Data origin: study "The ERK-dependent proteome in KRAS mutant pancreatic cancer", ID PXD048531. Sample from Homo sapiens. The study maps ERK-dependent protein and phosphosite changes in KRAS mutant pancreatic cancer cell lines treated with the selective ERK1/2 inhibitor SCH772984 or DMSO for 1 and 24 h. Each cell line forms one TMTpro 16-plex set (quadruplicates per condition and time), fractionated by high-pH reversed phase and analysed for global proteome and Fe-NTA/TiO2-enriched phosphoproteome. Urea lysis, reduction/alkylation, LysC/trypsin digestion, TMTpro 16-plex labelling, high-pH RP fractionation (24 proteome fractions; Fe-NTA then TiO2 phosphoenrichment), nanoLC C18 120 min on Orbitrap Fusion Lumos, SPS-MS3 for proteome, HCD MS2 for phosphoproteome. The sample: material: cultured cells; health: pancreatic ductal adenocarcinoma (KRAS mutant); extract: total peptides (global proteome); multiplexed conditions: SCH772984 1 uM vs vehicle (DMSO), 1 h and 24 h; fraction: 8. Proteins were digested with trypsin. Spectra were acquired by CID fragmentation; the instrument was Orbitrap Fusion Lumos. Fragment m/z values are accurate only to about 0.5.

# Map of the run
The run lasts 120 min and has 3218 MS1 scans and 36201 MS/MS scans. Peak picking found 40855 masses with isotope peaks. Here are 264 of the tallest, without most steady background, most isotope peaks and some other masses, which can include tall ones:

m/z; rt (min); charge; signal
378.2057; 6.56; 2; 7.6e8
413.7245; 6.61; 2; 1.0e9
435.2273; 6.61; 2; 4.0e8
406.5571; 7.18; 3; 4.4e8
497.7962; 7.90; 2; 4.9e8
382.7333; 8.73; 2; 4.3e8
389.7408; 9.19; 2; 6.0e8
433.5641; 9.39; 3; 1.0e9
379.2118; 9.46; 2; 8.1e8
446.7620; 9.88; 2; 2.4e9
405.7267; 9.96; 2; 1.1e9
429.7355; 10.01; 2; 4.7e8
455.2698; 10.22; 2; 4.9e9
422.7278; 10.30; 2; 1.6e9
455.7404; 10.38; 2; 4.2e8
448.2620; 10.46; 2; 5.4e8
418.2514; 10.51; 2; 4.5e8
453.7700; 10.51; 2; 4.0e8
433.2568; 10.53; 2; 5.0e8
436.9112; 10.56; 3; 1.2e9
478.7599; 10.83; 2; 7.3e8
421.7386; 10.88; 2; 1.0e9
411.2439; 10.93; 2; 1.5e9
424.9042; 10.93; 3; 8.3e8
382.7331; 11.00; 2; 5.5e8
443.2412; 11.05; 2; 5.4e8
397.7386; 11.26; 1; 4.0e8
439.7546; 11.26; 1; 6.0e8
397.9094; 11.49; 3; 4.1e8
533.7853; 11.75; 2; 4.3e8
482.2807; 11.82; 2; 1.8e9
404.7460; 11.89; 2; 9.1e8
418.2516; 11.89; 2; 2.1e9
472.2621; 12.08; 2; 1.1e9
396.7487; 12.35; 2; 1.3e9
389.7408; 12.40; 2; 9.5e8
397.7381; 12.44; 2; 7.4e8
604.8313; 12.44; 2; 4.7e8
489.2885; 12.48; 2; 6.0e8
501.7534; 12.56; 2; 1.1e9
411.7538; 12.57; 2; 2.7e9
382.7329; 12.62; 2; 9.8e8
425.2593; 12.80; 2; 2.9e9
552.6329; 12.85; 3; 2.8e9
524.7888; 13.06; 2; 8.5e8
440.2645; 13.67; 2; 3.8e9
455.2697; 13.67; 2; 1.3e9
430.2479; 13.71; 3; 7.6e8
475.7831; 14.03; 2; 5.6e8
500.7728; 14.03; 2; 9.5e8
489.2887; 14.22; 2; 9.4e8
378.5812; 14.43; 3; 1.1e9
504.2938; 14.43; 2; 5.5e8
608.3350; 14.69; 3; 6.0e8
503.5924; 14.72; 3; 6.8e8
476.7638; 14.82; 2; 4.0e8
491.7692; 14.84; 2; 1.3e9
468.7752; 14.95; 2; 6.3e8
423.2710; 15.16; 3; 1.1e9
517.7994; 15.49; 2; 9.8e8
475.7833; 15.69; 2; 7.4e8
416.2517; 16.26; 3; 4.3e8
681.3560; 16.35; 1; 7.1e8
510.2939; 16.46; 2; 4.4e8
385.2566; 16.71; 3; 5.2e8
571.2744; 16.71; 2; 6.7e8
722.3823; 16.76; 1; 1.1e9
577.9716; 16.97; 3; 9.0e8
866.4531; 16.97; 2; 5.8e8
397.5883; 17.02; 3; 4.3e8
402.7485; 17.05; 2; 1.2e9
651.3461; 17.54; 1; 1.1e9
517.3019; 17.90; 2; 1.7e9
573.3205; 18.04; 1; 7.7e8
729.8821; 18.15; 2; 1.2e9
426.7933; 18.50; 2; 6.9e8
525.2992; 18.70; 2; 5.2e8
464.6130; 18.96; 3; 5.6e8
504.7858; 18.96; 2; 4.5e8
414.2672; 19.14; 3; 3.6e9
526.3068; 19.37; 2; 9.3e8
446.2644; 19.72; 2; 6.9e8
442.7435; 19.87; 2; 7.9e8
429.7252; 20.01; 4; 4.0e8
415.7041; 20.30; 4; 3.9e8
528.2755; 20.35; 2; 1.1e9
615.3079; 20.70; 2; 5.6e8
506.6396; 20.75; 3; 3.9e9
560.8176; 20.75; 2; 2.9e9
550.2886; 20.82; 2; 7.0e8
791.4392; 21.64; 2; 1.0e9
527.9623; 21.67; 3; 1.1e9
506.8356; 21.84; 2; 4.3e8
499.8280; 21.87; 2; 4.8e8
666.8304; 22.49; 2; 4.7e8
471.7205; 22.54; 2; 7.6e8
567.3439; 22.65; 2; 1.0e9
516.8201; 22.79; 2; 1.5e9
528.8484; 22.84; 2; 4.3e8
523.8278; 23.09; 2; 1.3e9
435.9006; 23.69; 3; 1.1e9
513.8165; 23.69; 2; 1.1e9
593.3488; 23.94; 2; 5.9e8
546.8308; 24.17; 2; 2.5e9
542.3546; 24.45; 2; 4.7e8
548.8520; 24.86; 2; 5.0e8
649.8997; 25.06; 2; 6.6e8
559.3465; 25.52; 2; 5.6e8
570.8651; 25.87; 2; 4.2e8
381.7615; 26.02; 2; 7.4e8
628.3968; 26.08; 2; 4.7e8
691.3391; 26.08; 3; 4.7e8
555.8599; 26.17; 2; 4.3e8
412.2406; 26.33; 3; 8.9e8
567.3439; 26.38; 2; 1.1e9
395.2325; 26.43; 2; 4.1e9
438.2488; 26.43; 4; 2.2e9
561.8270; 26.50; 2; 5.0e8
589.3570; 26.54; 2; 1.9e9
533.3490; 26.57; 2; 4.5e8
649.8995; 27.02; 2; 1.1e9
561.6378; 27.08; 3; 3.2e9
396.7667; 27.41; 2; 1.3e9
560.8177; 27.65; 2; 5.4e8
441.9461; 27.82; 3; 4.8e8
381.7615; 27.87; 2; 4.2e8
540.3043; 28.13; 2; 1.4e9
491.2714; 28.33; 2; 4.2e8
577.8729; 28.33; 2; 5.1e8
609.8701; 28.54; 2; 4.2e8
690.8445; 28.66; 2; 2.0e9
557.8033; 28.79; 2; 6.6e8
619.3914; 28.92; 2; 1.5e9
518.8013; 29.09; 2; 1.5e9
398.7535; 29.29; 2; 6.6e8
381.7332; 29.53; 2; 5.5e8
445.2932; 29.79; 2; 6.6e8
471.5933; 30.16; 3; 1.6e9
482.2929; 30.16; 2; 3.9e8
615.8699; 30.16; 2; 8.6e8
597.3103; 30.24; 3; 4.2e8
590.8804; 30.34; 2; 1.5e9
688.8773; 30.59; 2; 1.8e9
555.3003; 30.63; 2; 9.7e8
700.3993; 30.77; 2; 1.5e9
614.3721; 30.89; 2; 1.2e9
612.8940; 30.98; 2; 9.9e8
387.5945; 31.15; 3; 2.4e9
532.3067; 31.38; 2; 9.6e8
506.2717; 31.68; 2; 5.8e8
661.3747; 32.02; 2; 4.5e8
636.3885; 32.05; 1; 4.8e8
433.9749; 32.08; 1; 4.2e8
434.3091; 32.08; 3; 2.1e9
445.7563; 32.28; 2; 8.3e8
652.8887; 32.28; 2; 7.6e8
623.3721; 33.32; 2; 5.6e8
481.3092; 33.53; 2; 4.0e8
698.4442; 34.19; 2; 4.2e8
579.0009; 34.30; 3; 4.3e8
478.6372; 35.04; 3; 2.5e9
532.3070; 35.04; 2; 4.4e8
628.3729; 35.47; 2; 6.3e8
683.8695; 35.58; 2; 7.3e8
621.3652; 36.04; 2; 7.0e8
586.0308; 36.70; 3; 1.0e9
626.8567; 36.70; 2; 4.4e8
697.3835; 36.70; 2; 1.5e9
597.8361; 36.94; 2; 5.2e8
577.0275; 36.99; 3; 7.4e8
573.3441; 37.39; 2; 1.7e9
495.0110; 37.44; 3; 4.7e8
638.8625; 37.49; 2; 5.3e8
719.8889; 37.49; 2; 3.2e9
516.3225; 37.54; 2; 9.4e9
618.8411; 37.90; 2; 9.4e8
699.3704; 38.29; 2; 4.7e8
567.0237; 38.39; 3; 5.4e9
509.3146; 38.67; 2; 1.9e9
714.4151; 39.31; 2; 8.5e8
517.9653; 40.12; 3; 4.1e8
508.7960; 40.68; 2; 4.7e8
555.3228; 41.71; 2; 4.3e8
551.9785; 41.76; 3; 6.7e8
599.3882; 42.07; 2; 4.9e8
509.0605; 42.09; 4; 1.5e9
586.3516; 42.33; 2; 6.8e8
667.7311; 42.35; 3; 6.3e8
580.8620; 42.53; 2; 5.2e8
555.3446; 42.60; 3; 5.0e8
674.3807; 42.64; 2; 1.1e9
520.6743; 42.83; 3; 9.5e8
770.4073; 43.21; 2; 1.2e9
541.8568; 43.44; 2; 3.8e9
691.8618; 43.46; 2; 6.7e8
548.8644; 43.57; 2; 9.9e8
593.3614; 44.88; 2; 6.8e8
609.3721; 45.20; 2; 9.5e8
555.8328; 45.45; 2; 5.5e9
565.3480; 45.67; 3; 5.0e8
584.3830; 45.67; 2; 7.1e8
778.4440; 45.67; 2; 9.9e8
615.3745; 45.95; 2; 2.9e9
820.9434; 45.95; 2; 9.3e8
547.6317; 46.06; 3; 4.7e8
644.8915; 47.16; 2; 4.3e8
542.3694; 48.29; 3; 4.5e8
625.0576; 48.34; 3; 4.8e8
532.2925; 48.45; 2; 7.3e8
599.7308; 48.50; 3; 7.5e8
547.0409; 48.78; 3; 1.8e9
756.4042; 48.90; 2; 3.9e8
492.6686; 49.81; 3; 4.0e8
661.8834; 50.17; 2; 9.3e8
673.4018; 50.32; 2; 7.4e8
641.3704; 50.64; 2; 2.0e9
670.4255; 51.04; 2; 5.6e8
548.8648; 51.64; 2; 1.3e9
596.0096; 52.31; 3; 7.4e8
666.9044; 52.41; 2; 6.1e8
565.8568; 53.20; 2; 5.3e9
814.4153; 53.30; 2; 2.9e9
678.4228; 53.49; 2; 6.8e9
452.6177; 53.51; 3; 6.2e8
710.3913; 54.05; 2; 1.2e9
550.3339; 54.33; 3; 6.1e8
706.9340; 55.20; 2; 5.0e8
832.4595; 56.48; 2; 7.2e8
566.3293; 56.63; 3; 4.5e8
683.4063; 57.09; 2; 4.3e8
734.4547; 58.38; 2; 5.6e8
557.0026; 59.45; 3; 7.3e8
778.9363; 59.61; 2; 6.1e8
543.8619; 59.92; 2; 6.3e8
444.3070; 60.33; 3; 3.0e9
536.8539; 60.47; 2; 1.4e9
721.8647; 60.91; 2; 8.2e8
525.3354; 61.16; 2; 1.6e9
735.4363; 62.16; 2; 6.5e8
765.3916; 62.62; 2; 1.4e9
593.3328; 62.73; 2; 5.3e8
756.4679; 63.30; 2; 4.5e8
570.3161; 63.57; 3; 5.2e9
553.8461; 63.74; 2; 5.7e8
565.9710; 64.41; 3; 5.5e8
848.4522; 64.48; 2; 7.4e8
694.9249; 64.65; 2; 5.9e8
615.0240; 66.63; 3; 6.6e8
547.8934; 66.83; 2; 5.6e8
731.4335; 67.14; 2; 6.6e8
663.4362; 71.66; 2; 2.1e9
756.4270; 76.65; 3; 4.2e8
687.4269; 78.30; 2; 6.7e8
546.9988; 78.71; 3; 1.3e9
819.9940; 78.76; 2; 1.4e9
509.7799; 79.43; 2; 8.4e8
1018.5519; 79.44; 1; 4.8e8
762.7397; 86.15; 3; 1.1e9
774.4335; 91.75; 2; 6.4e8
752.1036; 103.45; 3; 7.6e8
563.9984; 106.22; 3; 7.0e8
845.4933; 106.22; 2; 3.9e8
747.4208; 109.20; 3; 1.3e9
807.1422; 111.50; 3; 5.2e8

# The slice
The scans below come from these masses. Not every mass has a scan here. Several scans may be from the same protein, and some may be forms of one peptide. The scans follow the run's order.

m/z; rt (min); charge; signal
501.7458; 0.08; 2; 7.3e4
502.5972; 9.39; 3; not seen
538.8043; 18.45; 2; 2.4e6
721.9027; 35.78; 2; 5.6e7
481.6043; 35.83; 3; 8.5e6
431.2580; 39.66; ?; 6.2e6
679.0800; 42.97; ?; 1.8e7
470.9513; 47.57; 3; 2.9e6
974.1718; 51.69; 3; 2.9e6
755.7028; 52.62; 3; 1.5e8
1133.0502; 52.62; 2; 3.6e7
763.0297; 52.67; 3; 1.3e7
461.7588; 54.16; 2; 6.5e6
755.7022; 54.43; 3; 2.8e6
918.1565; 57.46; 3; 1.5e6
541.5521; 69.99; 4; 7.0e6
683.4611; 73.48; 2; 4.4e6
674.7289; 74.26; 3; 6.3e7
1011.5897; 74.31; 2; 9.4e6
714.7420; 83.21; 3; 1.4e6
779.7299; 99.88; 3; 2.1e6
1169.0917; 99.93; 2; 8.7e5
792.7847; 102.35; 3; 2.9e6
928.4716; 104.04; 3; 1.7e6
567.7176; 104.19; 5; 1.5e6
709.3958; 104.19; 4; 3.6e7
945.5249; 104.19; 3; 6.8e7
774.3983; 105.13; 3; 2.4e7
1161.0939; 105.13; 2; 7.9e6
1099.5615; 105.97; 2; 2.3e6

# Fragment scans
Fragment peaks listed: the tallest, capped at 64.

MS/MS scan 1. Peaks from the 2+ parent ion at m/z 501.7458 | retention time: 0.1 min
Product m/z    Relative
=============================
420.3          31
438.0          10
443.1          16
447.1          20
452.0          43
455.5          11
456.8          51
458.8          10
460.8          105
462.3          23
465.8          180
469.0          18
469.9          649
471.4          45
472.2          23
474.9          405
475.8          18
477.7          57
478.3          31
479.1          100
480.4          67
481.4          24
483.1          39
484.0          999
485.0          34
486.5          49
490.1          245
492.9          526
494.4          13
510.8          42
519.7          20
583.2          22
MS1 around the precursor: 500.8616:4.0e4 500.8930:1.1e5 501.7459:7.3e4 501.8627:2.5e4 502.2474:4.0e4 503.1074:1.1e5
Interpretation: unknown

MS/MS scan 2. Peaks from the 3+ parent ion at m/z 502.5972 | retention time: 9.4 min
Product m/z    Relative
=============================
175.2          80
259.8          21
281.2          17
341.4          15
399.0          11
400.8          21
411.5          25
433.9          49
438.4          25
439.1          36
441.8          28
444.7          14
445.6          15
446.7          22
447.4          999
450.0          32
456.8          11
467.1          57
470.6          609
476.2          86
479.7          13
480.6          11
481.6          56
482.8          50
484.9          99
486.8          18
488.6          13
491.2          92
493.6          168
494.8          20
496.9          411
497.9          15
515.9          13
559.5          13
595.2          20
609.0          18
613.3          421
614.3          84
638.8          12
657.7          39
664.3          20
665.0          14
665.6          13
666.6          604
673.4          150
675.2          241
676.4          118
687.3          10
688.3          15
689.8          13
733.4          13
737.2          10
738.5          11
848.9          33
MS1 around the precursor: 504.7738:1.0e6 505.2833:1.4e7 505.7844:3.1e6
Interpretation: (tmtpro)-GRYPDHSVDR
How sure: almost certain
Competing matches: -
Ions assigned: b5++ = 447.4; b9++ = 666.6; y5 = 613.3; prec-H2O+++ = 496.9; y4 = 476.2; y5 13C = 614.3; y1 = 175.2; b5-H2O++ = 438.4; b2++ = 259.8

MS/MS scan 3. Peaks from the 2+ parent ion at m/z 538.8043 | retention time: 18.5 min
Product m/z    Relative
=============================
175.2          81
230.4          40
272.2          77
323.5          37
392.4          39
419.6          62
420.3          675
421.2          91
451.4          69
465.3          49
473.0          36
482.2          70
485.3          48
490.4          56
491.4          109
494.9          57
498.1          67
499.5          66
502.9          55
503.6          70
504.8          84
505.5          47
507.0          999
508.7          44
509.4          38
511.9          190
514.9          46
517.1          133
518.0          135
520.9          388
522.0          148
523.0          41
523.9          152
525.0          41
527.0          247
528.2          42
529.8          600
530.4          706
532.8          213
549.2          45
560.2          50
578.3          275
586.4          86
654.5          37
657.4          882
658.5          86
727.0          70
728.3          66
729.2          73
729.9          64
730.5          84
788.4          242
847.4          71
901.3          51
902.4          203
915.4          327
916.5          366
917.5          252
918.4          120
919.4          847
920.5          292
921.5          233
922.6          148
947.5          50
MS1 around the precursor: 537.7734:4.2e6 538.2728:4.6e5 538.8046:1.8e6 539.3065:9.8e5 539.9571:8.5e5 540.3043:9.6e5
Interpretation: (tmtpro)-DASPINR
How sure: highly likely
Competing matches: -
Ions assigned: y6 = 657.4; b1 = 420.3; prec-H2O++ = 529.8; b3 = 578.3; b5 = 788.4; b6 = 902.4; b2 = 491.4; b1 13C = 421.2; y5 = 586.4; y6 13C = 658.5; y1 = 175.2; y2-NH3 = 272.2; y4-NH3 = 482.2; y4 = 499.5; b3-H2O = 560.2; a1 = 392.4

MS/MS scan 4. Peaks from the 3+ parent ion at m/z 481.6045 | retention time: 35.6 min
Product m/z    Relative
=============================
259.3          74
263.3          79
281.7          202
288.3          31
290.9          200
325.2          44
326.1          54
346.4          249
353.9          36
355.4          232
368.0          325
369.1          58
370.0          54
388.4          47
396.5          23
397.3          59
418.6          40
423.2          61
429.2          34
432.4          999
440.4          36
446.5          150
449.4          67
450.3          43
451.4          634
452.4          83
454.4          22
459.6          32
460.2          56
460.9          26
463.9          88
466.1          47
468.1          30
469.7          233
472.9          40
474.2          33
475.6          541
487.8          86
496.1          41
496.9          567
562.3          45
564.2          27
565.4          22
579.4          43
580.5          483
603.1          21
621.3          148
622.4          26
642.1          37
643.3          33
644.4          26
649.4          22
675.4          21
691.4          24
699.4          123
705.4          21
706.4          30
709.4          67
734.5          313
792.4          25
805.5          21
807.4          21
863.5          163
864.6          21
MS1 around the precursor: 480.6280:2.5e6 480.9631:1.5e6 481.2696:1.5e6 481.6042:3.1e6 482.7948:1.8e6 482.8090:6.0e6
Interpretation: (tmtpro)-DGSGLEEK(tmtpro)
How sure: almost certain
Competing matches: -
Ions assigned: b6++ = 432.4; y1 = 451.4; b7++ = 496.9; prec-H2O+++ = 475.6; y2 = 580.5; b5++ = 368.0; b5 = 734.5; y3++ = 355.4; y2++ = 290.9; b6 = 863.5; b4 = 621.3; b7-H2O++ = 487.8; y1 13C = 452.4; y3 = 709.4; y5++ = 440.4; b4 13C = 622.4; y3-H2O = 691.4; b6 13C = 864.6

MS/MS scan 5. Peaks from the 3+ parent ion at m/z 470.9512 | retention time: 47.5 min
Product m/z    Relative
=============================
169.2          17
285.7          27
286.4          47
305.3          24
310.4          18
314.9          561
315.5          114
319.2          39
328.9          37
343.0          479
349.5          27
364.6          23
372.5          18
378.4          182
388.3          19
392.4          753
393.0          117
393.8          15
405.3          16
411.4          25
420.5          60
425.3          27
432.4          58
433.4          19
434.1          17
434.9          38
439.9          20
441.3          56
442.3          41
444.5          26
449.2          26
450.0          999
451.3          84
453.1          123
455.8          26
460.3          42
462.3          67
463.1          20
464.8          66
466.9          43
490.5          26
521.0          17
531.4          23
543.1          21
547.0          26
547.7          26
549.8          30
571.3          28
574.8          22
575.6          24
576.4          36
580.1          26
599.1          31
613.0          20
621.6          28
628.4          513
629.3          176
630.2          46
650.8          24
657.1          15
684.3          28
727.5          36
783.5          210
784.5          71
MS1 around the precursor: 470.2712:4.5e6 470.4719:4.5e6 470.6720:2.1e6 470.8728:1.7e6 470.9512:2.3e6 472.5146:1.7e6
Interpretation: (tmtpro)-HELVPVLGSR
How sure: almost certain
Competing matches: -
Ions assigned: b4++ = 392.4; y6++ = 314.9; y6 = 628.4; b3++ = 343.0; b4 = 783.5; y6 13C = 629.3; b4 13C = 784.5; y4 = 432.4; y3 = 319.2; y7 = 727.5; b2 = 571.3; b7++ = 547.0; b6++ = 490.5; y5 = 531.4; y4 13C = 433.4

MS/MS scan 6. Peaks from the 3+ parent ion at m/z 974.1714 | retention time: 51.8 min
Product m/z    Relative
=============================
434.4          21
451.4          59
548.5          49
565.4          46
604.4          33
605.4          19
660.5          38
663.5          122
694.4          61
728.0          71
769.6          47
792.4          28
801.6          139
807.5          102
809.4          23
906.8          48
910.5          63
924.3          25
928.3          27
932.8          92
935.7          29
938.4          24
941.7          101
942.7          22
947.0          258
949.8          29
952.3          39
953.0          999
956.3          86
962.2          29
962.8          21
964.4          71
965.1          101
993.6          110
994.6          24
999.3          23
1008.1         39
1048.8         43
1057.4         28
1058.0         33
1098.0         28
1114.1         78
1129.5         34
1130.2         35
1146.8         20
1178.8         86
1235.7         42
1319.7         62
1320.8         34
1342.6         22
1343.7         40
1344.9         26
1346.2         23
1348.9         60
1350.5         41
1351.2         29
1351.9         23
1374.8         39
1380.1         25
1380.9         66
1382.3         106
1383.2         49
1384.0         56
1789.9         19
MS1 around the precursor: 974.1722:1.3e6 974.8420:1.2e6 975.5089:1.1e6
Interpretation: (tmtpro)-ENDK(tmtpro)TEEM(ox)PNDSVLENK(tmtpro)
How sure: almost certain
Competing matches: -
Ions assigned: b8++ = 801.6; b3 or b6++ = 663.5; y6 = 993.6; y4 = 807.5; b14++ = 1114.1; b7++ = 728.0; y9 = 1319.7; y3 = 694.4; y1 = 451.4; y2 = 565.4; b12++ = 1008.1; y9++ = 660.5; y9 13C = 1320.8; y6 13C = 994.6

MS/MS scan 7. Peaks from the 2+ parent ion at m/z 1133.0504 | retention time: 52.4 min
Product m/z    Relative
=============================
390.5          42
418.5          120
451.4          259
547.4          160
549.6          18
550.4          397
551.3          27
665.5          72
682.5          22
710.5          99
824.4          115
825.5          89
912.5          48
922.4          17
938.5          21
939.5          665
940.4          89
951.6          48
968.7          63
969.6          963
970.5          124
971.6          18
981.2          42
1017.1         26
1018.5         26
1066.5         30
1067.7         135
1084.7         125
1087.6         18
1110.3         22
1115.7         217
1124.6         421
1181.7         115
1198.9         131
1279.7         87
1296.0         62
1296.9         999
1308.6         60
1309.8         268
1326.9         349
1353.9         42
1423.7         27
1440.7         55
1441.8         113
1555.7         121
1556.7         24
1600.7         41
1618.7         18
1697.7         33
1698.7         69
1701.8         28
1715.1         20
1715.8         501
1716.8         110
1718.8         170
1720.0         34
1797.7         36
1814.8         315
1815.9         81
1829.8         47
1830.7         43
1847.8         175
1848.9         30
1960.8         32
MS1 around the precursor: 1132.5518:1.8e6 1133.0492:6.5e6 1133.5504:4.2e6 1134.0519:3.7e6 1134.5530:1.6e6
Interpretation: (tmtpro)-IEYNDQNDGSC(cam)DVK(tmtpro)
How sure: almost certain
Competing matches: -
Ions assigned: y6 = 969.6; b5 = 939.5; b12 = 1715.8; y2 = 550.4; y9 = 1326.9; b13 = 1814.8; y1 = 451.4; y13 = 1847.8; y12 = 1718.8; b2 = 547.4; b6 = 1067.7; y7 = 1084.7; y6 13C = 970.5; y11 = 1555.7; b1 = 418.5; b4 = 824.4; b7 = 1181.7; y10 = 1441.8; b12 13C = 1716.8; b3 = 710.5; b5 13C = 940.4; y4 = 825.5; b8-NH3 = 1279.7; b13 13C = 1815.9; y3 = 665.5; b12-NH3 = 1698.7; y9-H2O = 1308.6; b10 = 1440.7; y5 = 912.5; y6-H2O = 951.6; y13-H2O = 1829.8; y13-H2O 13C = 1830.7; a1 = 390.5; b9 = 1353.9; b11 = 1600.7; b13-NH3 = 1797.7; y12 13C = 1720.0; b12-H2O = 1697.7; y7-H2O = 1066.5; y13 13C = 1848.9; y12-NH3 = 1701.8; y2 13C = 551.3; y11 13C = 1556.7; a3 = 682.5; b5-NH3 = 922.4

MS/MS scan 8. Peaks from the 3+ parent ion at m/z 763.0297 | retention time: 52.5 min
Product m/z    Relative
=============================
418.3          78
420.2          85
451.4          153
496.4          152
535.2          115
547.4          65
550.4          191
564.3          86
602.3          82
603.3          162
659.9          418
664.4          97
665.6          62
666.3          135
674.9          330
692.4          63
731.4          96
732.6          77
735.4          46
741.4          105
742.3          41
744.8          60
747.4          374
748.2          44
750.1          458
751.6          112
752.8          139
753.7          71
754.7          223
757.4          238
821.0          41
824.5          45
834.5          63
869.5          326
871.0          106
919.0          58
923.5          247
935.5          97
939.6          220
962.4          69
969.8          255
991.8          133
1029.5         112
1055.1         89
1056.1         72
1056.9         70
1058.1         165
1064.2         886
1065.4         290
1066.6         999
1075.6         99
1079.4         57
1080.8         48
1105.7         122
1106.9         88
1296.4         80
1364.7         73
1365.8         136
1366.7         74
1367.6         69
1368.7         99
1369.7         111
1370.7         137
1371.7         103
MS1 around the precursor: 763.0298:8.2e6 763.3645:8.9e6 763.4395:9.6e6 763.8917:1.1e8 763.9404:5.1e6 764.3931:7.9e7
Interpretation: no peptide assigned

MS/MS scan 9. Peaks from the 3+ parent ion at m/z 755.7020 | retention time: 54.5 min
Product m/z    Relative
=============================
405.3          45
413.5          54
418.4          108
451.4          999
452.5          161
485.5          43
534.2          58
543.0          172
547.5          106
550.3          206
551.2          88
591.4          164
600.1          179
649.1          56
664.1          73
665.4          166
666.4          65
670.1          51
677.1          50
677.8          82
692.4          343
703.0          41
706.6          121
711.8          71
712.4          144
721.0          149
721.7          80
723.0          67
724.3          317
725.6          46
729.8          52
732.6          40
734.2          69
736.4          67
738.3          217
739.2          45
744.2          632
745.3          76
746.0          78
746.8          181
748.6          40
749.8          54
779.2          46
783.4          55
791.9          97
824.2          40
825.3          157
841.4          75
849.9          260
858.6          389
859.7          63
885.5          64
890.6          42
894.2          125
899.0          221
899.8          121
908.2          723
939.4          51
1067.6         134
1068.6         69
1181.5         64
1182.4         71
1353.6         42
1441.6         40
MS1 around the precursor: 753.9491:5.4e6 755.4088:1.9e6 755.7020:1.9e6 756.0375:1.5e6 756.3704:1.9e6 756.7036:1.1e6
The same neutral mass as scan 7, at another charge, but 2 min later. Shared peaks include scan 7's b6, b7, b9, y1, y2, y3, y4 and y10.
Interpretation: (tmtpro)-IEYNDQNDGSC(cam)DVK(tmtpro)
How sure: almost certain
Competing matches: -
Ions assigned: y1 = 451.4; b13++ = 908.2; b12++ = 858.6; b3-H2O = 692.4; b13-H2O++ = 899.0; y2 = 550.3; y8++ = 600.1; y7++ = 543.0; y3 = 665.4; y1 13C = 452.5; y4 = 825.3; b10++ = 721.0; b6 = 1067.6; b1 = 418.4; b2 = 547.5; b11-H2O++ = 791.9; y2 13C = 551.2; y10++ = 721.7; y9++ = 664.1; b6 13C = 1068.6; y3 13C = 666.4; b7 = 1181.5; b8++ = 649.1; b5 = 939.4; y6++ = 485.5; b9 = 1353.6; y10 = 1441.6

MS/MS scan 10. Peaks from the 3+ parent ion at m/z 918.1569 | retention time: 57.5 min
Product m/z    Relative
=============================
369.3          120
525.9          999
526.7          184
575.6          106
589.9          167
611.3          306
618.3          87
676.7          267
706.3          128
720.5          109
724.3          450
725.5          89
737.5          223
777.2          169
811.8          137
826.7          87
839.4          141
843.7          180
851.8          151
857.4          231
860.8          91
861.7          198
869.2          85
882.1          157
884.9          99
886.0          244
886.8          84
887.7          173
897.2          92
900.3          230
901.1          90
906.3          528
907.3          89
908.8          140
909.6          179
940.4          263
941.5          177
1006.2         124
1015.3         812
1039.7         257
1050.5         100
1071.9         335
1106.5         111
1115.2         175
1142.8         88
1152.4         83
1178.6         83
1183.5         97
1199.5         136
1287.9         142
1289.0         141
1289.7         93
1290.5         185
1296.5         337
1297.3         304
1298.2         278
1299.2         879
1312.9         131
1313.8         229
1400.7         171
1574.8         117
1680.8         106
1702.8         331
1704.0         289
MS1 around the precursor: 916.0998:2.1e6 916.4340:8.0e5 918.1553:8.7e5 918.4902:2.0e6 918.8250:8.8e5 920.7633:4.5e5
Interpretation: (tmtpro)-K(tmtpro)PTDGASSSNC(cam)VTDISHLVR
How sure: almost certain
Competing matches: -
Ions assigned: b4++ or y14+++ = 525.9; b14++ = 1015.3; y6 = 724.3; b15++ = 1071.9; y16 = 1702.8; y5 = 611.3; y16 13C = 1704.0; y8 = 940.4; y9 = 1039.7; b11++ = 857.4; y11 = 1313.8; b1 = 737.5; y17++ = 909.6; y8 13C = 941.5; b16++ = 1115.2; y12 = 1400.7; b6++ = 589.9; y16++ = 851.8; y7 = 839.4; y10 = 1199.5; b14-H2O++ = 1006.2; y3-H2O or b1++ = 369.3; y14 = 1574.8; b9++ = 720.5; b4 = 1050.5; b17++ = 1183.5; b19++ = 1289.7; y6 13C = 725.5; b6 = 1178.6

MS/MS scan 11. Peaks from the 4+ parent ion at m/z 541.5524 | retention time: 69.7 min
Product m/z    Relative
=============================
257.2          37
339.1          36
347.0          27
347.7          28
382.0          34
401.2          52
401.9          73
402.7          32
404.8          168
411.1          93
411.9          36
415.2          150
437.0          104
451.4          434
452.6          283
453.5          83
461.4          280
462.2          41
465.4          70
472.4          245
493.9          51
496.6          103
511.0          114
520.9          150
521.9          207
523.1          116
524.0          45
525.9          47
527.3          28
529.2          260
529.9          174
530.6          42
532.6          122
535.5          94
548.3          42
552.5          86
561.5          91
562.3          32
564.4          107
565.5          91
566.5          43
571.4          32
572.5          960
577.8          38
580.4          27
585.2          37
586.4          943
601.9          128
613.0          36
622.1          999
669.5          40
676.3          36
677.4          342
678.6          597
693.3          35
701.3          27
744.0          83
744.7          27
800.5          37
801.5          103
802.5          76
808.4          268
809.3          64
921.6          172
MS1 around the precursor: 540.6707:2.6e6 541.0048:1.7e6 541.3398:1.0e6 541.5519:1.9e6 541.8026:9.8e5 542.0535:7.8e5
Interpretation: (tmtpro)-ENEMLVTVAHFHK(tmtpro)
How sure: almost certain
Competing matches: -
Ions assigned: y8++ = 622.1; y7++ = 572.5; y9++ = 678.6; y1 = 451.4; b3 = 677.4; b4 = 808.4; y5++ = 472.4; y6++ = 521.9; b5 = 921.6; y8+++ = 415.2; b8-H2O++ = 601.9; b6++ = 511.0; y4++ = 437.0; y10+++ = 496.6; b7++ = 561.5; b7-H2O++ = 552.5; y10++ = 744.0; b4 13C = 809.3; b2 = 548.3

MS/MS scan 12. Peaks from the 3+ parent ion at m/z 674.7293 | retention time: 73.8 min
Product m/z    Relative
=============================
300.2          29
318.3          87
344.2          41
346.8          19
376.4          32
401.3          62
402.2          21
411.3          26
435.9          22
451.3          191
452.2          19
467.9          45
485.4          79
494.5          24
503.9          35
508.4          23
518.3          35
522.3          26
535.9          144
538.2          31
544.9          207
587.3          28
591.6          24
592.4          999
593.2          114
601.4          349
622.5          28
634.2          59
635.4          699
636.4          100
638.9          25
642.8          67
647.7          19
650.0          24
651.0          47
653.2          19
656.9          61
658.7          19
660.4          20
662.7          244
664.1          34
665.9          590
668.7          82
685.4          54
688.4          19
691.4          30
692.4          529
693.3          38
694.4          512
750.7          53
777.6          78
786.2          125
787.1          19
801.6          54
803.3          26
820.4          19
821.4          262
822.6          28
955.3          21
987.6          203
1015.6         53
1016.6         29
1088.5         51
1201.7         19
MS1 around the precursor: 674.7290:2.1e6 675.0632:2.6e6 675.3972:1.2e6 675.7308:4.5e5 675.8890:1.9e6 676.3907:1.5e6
Interpretation: (tmtpro)-AGPGTLSVTIEGPSK(tmtpro)
How sure: almost certain
Competing matches: -
Ions assigned: b10-H2O++ = 592.4; y3 = 635.4; b11++ = 665.9; y4 = 692.4; b12++ = 694.4; b10++ = 601.4; y5 = 821.4; b9++ = 544.9; b8 = 987.6; y1 = 451.3; b9-H2O++ = 535.9; b14++ or y13-H2O++ = 786.2; y3 13C = 636.4; y3++ = 318.3; prec-H2O+++ = 668.7; b11-H2O++ = 656.9; b12-H2O++ = 685.4; b6 = 801.6; b9 = 1088.5; y6++ = 467.9; y4 13C = 693.3; y7++ = 518.3; b1 = 376.4; y5 13C = 822.6; b4 = 587.3; y5++ = 411.3; b8++ = 494.5; b7-H2O++ = 435.9; a5 = 660.4; b5 = 688.4; b10 = 1201.7; y1 13C = 452.2

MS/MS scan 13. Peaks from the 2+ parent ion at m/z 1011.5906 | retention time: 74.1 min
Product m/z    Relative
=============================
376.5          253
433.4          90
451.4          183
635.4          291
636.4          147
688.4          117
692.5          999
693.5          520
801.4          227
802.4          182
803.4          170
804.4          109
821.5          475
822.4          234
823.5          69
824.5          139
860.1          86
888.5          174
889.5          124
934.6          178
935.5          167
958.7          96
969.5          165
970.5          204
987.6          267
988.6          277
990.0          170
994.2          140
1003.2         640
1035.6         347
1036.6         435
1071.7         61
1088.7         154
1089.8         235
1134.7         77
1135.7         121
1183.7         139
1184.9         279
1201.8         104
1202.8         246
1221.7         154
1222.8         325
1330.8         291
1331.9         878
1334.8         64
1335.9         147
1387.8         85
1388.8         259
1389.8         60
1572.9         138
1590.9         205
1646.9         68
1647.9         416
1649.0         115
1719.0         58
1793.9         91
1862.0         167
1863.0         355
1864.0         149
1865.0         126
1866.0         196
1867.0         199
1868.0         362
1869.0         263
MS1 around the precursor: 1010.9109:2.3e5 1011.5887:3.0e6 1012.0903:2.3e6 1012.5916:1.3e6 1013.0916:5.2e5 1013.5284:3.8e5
Same neutral mass as scan 12, at another charge and at about the same time. The peaks in common include that scan's b6, b8, b9, b10, y1, y3, y4 and y5.
Interpretation: (tmtpro)-AGPGTLSVTIEGPSK(tmtpro)
How sure: almost certain
Competing matches: -
Ions assigned: y4 = 692.5; y4 13C = 693.5; y5 = 821.5; y7 = 1035.6; b11 = 1330.8; y3 = 635.4; b8 = 987.6; y5 13C = 822.4; b6 = 801.4; y1 = 451.4; y6 = 934.6; b7 = 888.5; y9 = 1221.7; b9 = 1088.7; y3 13C = 636.4; b10-H2O = 1183.7; y13-NH3 = 1572.9; b7 13C = 889.5; b5 = 688.4; b10 = 1201.8; b2 = 433.4; b12 = 1387.8; y8 = 1134.7; y14 = 1646.9; y10 = 1334.8; b9-NH3 = 1071.7

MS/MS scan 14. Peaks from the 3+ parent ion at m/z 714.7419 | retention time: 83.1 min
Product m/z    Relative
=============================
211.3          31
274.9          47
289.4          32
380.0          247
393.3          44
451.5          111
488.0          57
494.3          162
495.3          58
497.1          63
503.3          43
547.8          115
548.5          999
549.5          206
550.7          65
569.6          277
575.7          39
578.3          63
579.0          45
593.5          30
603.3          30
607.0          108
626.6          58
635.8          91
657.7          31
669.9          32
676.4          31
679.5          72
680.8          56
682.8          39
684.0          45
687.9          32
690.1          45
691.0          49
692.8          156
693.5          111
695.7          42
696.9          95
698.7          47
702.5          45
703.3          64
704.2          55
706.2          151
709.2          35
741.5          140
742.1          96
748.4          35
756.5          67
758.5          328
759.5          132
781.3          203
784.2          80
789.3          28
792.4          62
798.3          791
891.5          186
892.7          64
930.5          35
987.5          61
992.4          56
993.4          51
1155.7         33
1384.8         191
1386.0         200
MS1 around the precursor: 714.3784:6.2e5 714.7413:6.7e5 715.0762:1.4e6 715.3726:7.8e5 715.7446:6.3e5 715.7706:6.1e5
Interpretation: (tmtpro)-M(ox)QVLVTYGGDPIPK(tmtpro)
How sure: almost certain
Competing matches: -
Ions assigned: y2 = 548.5; b12++ = 798.3; y4 = 758.5; b7-H2O++ = 569.6; y4++ = 380.0; y2 13C = 549.5; b10 13C = 1386.0; b10 = 1384.8; b5 = 891.5; y7++ = 494.3; b10++ = 692.8; b11++ = 741.5; y4 13C = 759.5; y1 = 451.5; b8++ = 607.0; b9++ = 635.8; b3 = 679.5; b5 13C = 892.7; b7++ = 578.3; b4 = 792.4; y2++ = 274.9; b10-H2O++ = 684.0; y6 = 930.5; b7 = 1155.7

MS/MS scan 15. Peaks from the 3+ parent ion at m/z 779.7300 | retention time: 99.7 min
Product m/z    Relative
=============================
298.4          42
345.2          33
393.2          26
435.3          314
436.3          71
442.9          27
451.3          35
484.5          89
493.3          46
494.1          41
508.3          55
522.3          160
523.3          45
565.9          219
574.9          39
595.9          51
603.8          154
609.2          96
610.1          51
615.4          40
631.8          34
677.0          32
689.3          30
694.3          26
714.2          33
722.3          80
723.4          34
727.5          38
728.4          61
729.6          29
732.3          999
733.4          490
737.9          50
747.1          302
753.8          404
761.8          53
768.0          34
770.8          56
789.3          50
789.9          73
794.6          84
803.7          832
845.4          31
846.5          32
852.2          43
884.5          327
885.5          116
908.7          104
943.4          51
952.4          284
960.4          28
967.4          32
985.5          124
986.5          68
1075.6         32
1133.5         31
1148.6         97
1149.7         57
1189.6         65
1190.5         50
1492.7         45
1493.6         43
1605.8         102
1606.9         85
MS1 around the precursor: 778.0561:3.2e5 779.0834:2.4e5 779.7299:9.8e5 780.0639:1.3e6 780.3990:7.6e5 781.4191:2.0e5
Interpretation: (tmtpro)-YM(ox)IGVTYGGDDIPLSPYR
How sure: almost certain
Competing matches: -
Ions assigned: y6 = 732.3; b12++ = 803.7; y6 13C = 733.4; b5 = 884.5; y3 = 435.3; b11++ = 747.1; b15++ = 952.4; y4 = 522.3; b8++ = 603.8; b6 = 985.5; b5 13C = 885.5; b14++ = 908.7; b12 = 1605.8; b7 = 1148.6; b12 13C = 1606.9; b12-H2O++ = 794.6; y3 13C = 436.3; b6 13C = 986.5; y11 = 1189.6; b3 = 728.4; b7 13C = 1149.7; b11-H2O++ = 737.9; y11 13C = 1190.5; y4 13C = 523.3; b11 = 1492.7; b11 13C = 1493.6; b2 = 615.4; y13++ = 727.5; b9++ = 631.8; y12++ = 677.0; b6-H2O = 967.4; y9 = 1075.6; y7 = 845.4; b10++ = 689.3; y8 = 960.4

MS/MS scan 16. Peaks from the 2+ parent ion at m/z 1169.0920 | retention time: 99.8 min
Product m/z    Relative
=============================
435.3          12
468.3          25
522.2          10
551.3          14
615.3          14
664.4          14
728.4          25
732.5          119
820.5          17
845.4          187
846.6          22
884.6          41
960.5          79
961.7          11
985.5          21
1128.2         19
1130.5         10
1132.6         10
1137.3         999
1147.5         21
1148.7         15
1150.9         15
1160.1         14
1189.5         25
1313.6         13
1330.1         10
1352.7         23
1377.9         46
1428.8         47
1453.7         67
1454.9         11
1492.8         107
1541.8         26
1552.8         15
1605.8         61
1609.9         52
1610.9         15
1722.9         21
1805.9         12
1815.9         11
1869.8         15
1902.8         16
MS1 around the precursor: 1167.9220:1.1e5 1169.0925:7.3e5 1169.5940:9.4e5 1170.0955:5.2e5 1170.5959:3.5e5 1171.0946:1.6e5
Same neutral mass as scan 15, at another charge and at about the same time. The peaks in common include that scan's b6, b11, b12, y3, y6, y7, y8 and y11.
Interpretation: (tmtpro)-YM(ox)IGVTYGGDDIPLSPYR
How sure: almost certain
Competing matches: -
Ions assigned: y7 = 845.4; y6 = 732.5; b11 = 1492.8; y8 = 960.5; y13 = 1453.7; b12 = 1605.8; y15 = 1609.9; b10 = 1377.9; b5 = 884.6; b1 = 468.3; b3 = 728.4; y11 = 1189.5; y12 = 1352.7; y7 13C = 846.6; b6 = 985.5; y16 = 1722.9; y15 13C = 1610.9; b2 = 615.3; y3 = 435.3; b14 = 1815.9; y13 13C = 1454.9

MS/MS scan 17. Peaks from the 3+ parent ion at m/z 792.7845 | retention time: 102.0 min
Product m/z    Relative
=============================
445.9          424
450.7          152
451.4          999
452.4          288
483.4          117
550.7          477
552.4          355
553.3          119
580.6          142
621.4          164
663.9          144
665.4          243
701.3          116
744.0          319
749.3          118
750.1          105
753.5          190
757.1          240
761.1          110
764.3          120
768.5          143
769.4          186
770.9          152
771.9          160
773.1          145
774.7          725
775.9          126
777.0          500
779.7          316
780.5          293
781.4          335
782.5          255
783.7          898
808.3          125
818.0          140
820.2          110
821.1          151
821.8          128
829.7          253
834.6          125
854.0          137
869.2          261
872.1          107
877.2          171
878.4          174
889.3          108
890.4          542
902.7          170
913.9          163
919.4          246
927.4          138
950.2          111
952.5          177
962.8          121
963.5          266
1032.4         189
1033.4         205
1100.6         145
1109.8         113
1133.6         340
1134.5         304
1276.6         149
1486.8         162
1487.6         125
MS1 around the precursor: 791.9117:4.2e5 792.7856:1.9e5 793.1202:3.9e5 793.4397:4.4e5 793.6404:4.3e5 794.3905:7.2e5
Interpretation: (tmtpro)-APLNVQFN(deam)SPLPGDAVK(tmtpro)
How sure: about even
Competing matches: (tmtpro)-APLN(deam)VQFNSPLPGDAVK(tmtpro) [about even]
Same sequence; the site is what is uncertain.
Ions assigned under the best match: y1 = 451.4; b12-H2O++ = 783.7; y6 = 890.4; y8++ = 550.7; y6++ = 445.9; b11++ = 744.0; y1 13C = 452.4; b16++ = 963.5; y15++ = 952.5; y3 = 621.4; b11 = 1486.8; b13++ = 821.1; b9 = 1276.6; y8 = 1100.6; b6 = 927.4

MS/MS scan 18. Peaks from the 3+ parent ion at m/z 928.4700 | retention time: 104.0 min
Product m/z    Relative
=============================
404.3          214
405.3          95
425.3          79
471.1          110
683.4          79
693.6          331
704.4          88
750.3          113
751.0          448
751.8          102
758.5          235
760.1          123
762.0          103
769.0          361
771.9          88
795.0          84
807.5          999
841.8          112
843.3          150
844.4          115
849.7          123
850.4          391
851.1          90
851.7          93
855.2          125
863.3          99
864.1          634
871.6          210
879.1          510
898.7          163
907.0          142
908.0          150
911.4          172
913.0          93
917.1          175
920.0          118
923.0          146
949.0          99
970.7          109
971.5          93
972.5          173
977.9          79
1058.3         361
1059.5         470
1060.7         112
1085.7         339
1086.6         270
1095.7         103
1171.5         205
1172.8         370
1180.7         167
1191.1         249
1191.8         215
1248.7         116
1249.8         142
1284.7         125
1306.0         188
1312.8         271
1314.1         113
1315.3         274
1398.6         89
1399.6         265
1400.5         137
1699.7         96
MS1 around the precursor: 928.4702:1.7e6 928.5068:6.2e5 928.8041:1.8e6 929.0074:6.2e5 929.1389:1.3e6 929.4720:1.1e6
Interpretation: (tmtpro)-VPSGLIVDYHNLLSQC(cam)EESYR
How sure: almost certain
Competing matches: -
Ions assigned: y8 = 1058.3; b8 = 1085.7; b10++ = 693.6; b8 13C = 1086.6; y20++ = 1191.1; b5 = 758.5; b1 = 404.3; b6 = 871.6; y9 = 1171.5; y6 = 843.3; b14++ = 907.0; y10 = 1284.7; b9 = 1248.7; b7 = 970.7; y19+++ = 762.0; y11 = 1398.6; y5 = 683.4; y3 = 425.3

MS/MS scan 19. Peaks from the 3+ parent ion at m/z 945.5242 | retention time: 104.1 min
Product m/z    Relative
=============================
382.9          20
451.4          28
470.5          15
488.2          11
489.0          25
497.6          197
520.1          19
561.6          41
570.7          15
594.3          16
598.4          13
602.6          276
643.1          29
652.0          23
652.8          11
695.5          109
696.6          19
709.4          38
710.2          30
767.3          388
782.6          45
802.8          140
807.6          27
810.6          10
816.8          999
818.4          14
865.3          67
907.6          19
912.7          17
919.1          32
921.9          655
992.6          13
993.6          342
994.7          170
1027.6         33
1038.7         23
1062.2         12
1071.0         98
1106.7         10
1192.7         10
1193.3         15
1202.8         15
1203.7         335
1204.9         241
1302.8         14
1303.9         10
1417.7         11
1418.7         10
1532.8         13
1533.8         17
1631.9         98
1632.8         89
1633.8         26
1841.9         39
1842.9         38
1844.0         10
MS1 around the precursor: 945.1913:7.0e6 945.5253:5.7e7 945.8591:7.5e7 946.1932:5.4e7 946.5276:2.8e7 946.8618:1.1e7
Interpretation: (tmtpro)-GLHVVEVTYDDVPIPNSPFK(tmtpro)
How sure: almost certain
Competing matches: -
Ions assigned: b12++ = 816.8; b14++ = 921.9; y11++ or b11++ = 767.3; y6 = 993.6; y8 = 1203.7; y8++ = 602.6; y8 13C = 1204.9; y6++ = 497.6; y6 13C = 994.7; y3 = 695.5; b12 = 1631.9; b17++ = 1071.0; b12 13C = 1632.8; b13++ = 865.3; y4 = 782.6; b14 = 1841.9; b14 13C = 1842.9; y1 = 451.4; b12-H2O++ = 807.6; b7 = 1038.7; y3 13C = 696.6

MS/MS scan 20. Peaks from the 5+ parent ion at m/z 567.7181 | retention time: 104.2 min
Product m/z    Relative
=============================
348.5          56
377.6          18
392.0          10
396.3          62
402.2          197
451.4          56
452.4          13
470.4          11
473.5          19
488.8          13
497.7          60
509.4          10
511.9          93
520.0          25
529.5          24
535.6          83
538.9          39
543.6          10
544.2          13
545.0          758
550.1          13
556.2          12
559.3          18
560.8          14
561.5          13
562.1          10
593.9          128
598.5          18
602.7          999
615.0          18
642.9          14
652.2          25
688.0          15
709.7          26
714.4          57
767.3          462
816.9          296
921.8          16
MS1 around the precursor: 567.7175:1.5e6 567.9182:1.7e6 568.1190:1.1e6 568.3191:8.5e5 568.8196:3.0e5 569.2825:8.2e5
Same neutral mass as scan 19, in a different charge state and at about the same time. The peaks in common include scan 19's b12++, y1 and y8++.
Interpretation: (tmtpro)-GLHVVEVTYDDVPIPNSPFK(tmtpro)
How sure: almost certain
Competing matches: -
Ions assigned: y8++ = 602.7; y11++ or b11++ = 767.3; b12++ = 816.9; y1 = 451.4; y3++ = 348.5; b7++ = 520.0; y1 13C = 452.4

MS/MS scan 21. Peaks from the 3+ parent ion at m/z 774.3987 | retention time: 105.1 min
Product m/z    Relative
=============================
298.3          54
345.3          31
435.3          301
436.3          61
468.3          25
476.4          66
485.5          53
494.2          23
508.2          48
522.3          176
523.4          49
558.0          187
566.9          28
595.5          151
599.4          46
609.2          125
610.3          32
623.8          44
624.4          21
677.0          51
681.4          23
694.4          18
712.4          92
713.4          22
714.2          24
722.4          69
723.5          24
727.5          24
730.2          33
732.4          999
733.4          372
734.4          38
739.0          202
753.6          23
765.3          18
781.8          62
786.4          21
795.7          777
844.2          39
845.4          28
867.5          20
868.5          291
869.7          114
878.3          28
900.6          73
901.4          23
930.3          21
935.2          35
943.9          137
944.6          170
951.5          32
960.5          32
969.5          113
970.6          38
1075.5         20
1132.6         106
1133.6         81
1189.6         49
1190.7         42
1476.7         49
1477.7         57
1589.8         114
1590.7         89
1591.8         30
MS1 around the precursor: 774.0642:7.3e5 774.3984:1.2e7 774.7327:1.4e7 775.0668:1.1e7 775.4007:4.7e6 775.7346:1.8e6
Relative to scan 15, this peptide measures about 15.99 Da lighter. The peaks in common include scan 15's y3, y4, y6, y7, y8, y9, y12++ and y13++. Shifted by that mass, divided by the ion's charge: scan 15's b2 to 599.4, b3 to 712.4, b5 to 868.5, b6 to 969.5, b9++ to 623.8.
Interpretation: (tmtpro)-YMIGVTYGGDDIPLSPYR
How sure: almost certain
Competing matches: -
Ions assigned: y6 = 732.4; b12++ = 795.7; y6 13C = 733.4; y3 = 435.3; b5 = 868.5; b11++ = 739.0; y10-H2O++ or b7-H2O++ = 558.0; y4 = 522.3; y11++ = 595.5; b15++ = 943.9; b12 = 1589.8; b6 = 969.5; y10 or b7 = 1132.6; b3 = 712.4; b12 13C = 1590.7; b14++ = 900.6; y3 13C = 436.3; y12++ = 677.0; b11 = 1476.7; y4 13C = 523.4; b2 = 599.4; b9++ = 623.8; b13++ = 844.2; b6 13C = 970.6; b6-H2O = 951.5; y8 = 960.5; y7 = 845.4; b1 = 468.3; y13++ = 727.5; b10++ = 681.4; b3 13C = 713.4; b12-H2O++ = 786.4; y9 = 1075.5; b3-H2O = 694.4

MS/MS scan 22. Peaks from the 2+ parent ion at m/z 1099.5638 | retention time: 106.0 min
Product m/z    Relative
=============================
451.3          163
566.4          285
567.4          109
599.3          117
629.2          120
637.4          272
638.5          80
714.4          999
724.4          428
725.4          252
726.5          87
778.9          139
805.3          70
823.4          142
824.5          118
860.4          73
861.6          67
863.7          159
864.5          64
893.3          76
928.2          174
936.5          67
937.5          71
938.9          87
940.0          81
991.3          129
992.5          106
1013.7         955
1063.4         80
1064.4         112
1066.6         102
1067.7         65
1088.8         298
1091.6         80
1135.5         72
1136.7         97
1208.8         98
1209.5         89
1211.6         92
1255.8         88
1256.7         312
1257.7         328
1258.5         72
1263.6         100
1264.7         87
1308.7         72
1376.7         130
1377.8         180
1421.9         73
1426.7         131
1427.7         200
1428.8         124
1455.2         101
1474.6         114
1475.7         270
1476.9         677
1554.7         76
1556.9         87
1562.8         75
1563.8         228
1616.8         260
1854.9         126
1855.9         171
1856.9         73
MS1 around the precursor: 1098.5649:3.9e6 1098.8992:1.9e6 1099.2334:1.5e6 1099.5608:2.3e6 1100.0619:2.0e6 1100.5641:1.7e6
Interpretation: (ac)-AM(ox)ESTATAAVAAELVSADK(tmtpro)
How sure: almost certain
Competing matches: -
Ions assigned: y4 = 724.4; y2 = 566.4; y3 = 637.4; y4 13C = 725.4; y11 = 1377.8; y1 = 451.3; y5 = 823.4; b10 = 991.3; b15 = 1474.6; y2 13C = 567.4; y8 = 1136.7; y3 13C = 638.5; y6 = 936.5; y15++ = 861.6

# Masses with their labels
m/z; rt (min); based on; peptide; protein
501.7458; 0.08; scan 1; unassigned; -
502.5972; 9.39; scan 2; (tmtpro)-GRYPDHSVDR; SAFB
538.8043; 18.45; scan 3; (tmtpro)-DASPINR; PRP4K
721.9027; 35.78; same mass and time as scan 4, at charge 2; (tmtpro)-DGSGLEEK(tmtpro); NASP
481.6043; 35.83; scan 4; (tmtpro)-DGSGLEEK(tmtpro); NASP
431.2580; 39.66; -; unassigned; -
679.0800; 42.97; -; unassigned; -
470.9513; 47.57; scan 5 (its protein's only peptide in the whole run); (tmtpro)-HELVPVLGSR; MARVELD1 (rests on one peptide)
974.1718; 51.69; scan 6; (tmtpro)-ENDK(tmtpro)TEEM(ox)PNDSVLENK(tmtpro); NASP
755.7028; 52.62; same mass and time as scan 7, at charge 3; (tmtpro)-IEYNDQNDGSC(cam)DVK(tmtpro); FLNB
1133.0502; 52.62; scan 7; (tmtpro)-IEYNDQNDGSC(cam)DVK(tmtpro); FLNB
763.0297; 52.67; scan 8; unassigned; -
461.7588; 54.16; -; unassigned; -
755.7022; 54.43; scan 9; (tmtpro)-IEYNDQNDGSC(cam)DVK(tmtpro); FLNB
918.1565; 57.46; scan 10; (tmtpro)-K(tmtpro)PTDGASSSNC(cam)VTDISHLVR; NASP
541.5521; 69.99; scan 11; (tmtpro)-ENEMLVTVAHFHK(tmtpro); USP7
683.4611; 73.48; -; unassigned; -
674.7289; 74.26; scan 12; (tmtpro)-AGPGTLSVTIEGPSK(tmtpro); FLNB
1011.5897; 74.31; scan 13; (tmtpro)-AGPGTLSVTIEGPSK(tmtpro); FLNB
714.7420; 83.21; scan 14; (tmtpro)-M(ox)QVLVTYGGDPIPK(tmtpro); FLNB
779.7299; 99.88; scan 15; (tmtpro)-YM(ox)IGVTYGGDDIPLSPYR; FLNB
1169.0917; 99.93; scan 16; (tmtpro)-YM(ox)IGVTYGGDDIPLSPYR; FLNB
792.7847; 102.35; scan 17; (tmtpro)-APLNVQFN(deam)SPLPGDAVK(tmtpro) (site uncertain); FLNB
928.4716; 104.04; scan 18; (tmtpro)-VPSGLIVDYHNLLSQC(cam)EESYR; SHCBP1
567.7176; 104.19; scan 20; (tmtpro)-GLHVVEVTYDDVPIPNSPFK(tmtpro); FLNB
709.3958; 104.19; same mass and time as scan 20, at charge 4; (tmtpro)-GLHVVEVTYDDVPIPNSPFK(tmtpro); FLNB
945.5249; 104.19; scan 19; (tmtpro)-GLHVVEVTYDDVPIPNSPFK(tmtpro); FLNB
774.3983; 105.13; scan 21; (tmtpro)-YMIGVTYGGDDIPLSPYR; FLNB
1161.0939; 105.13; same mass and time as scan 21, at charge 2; (tmtpro)-YMIGVTYGGDDIPLSPYR; FLNB
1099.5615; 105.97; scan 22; (ac)-AM(ox)ESTATAAVAAELVSADK(tmtpro); NASP

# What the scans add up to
- Scans 4, 6, 10 and 22: 4 peptides of Nuclear autoantigenic sperm protein (NASP, P49321). These scans cover residues 2-20, 406-413, 486-502 and 698-717 of its 788 residues.
- Scans 7, 9, 12, 13, 14, 15, 16, 17, 19, 20 and 21: 6 peptides of Filamin-B (FLNB, O75369). These scans cover residues 594-607, 878-894, 918-931, 1300-1319, 1588-1605 and 2412-2426 of its 2602 residues.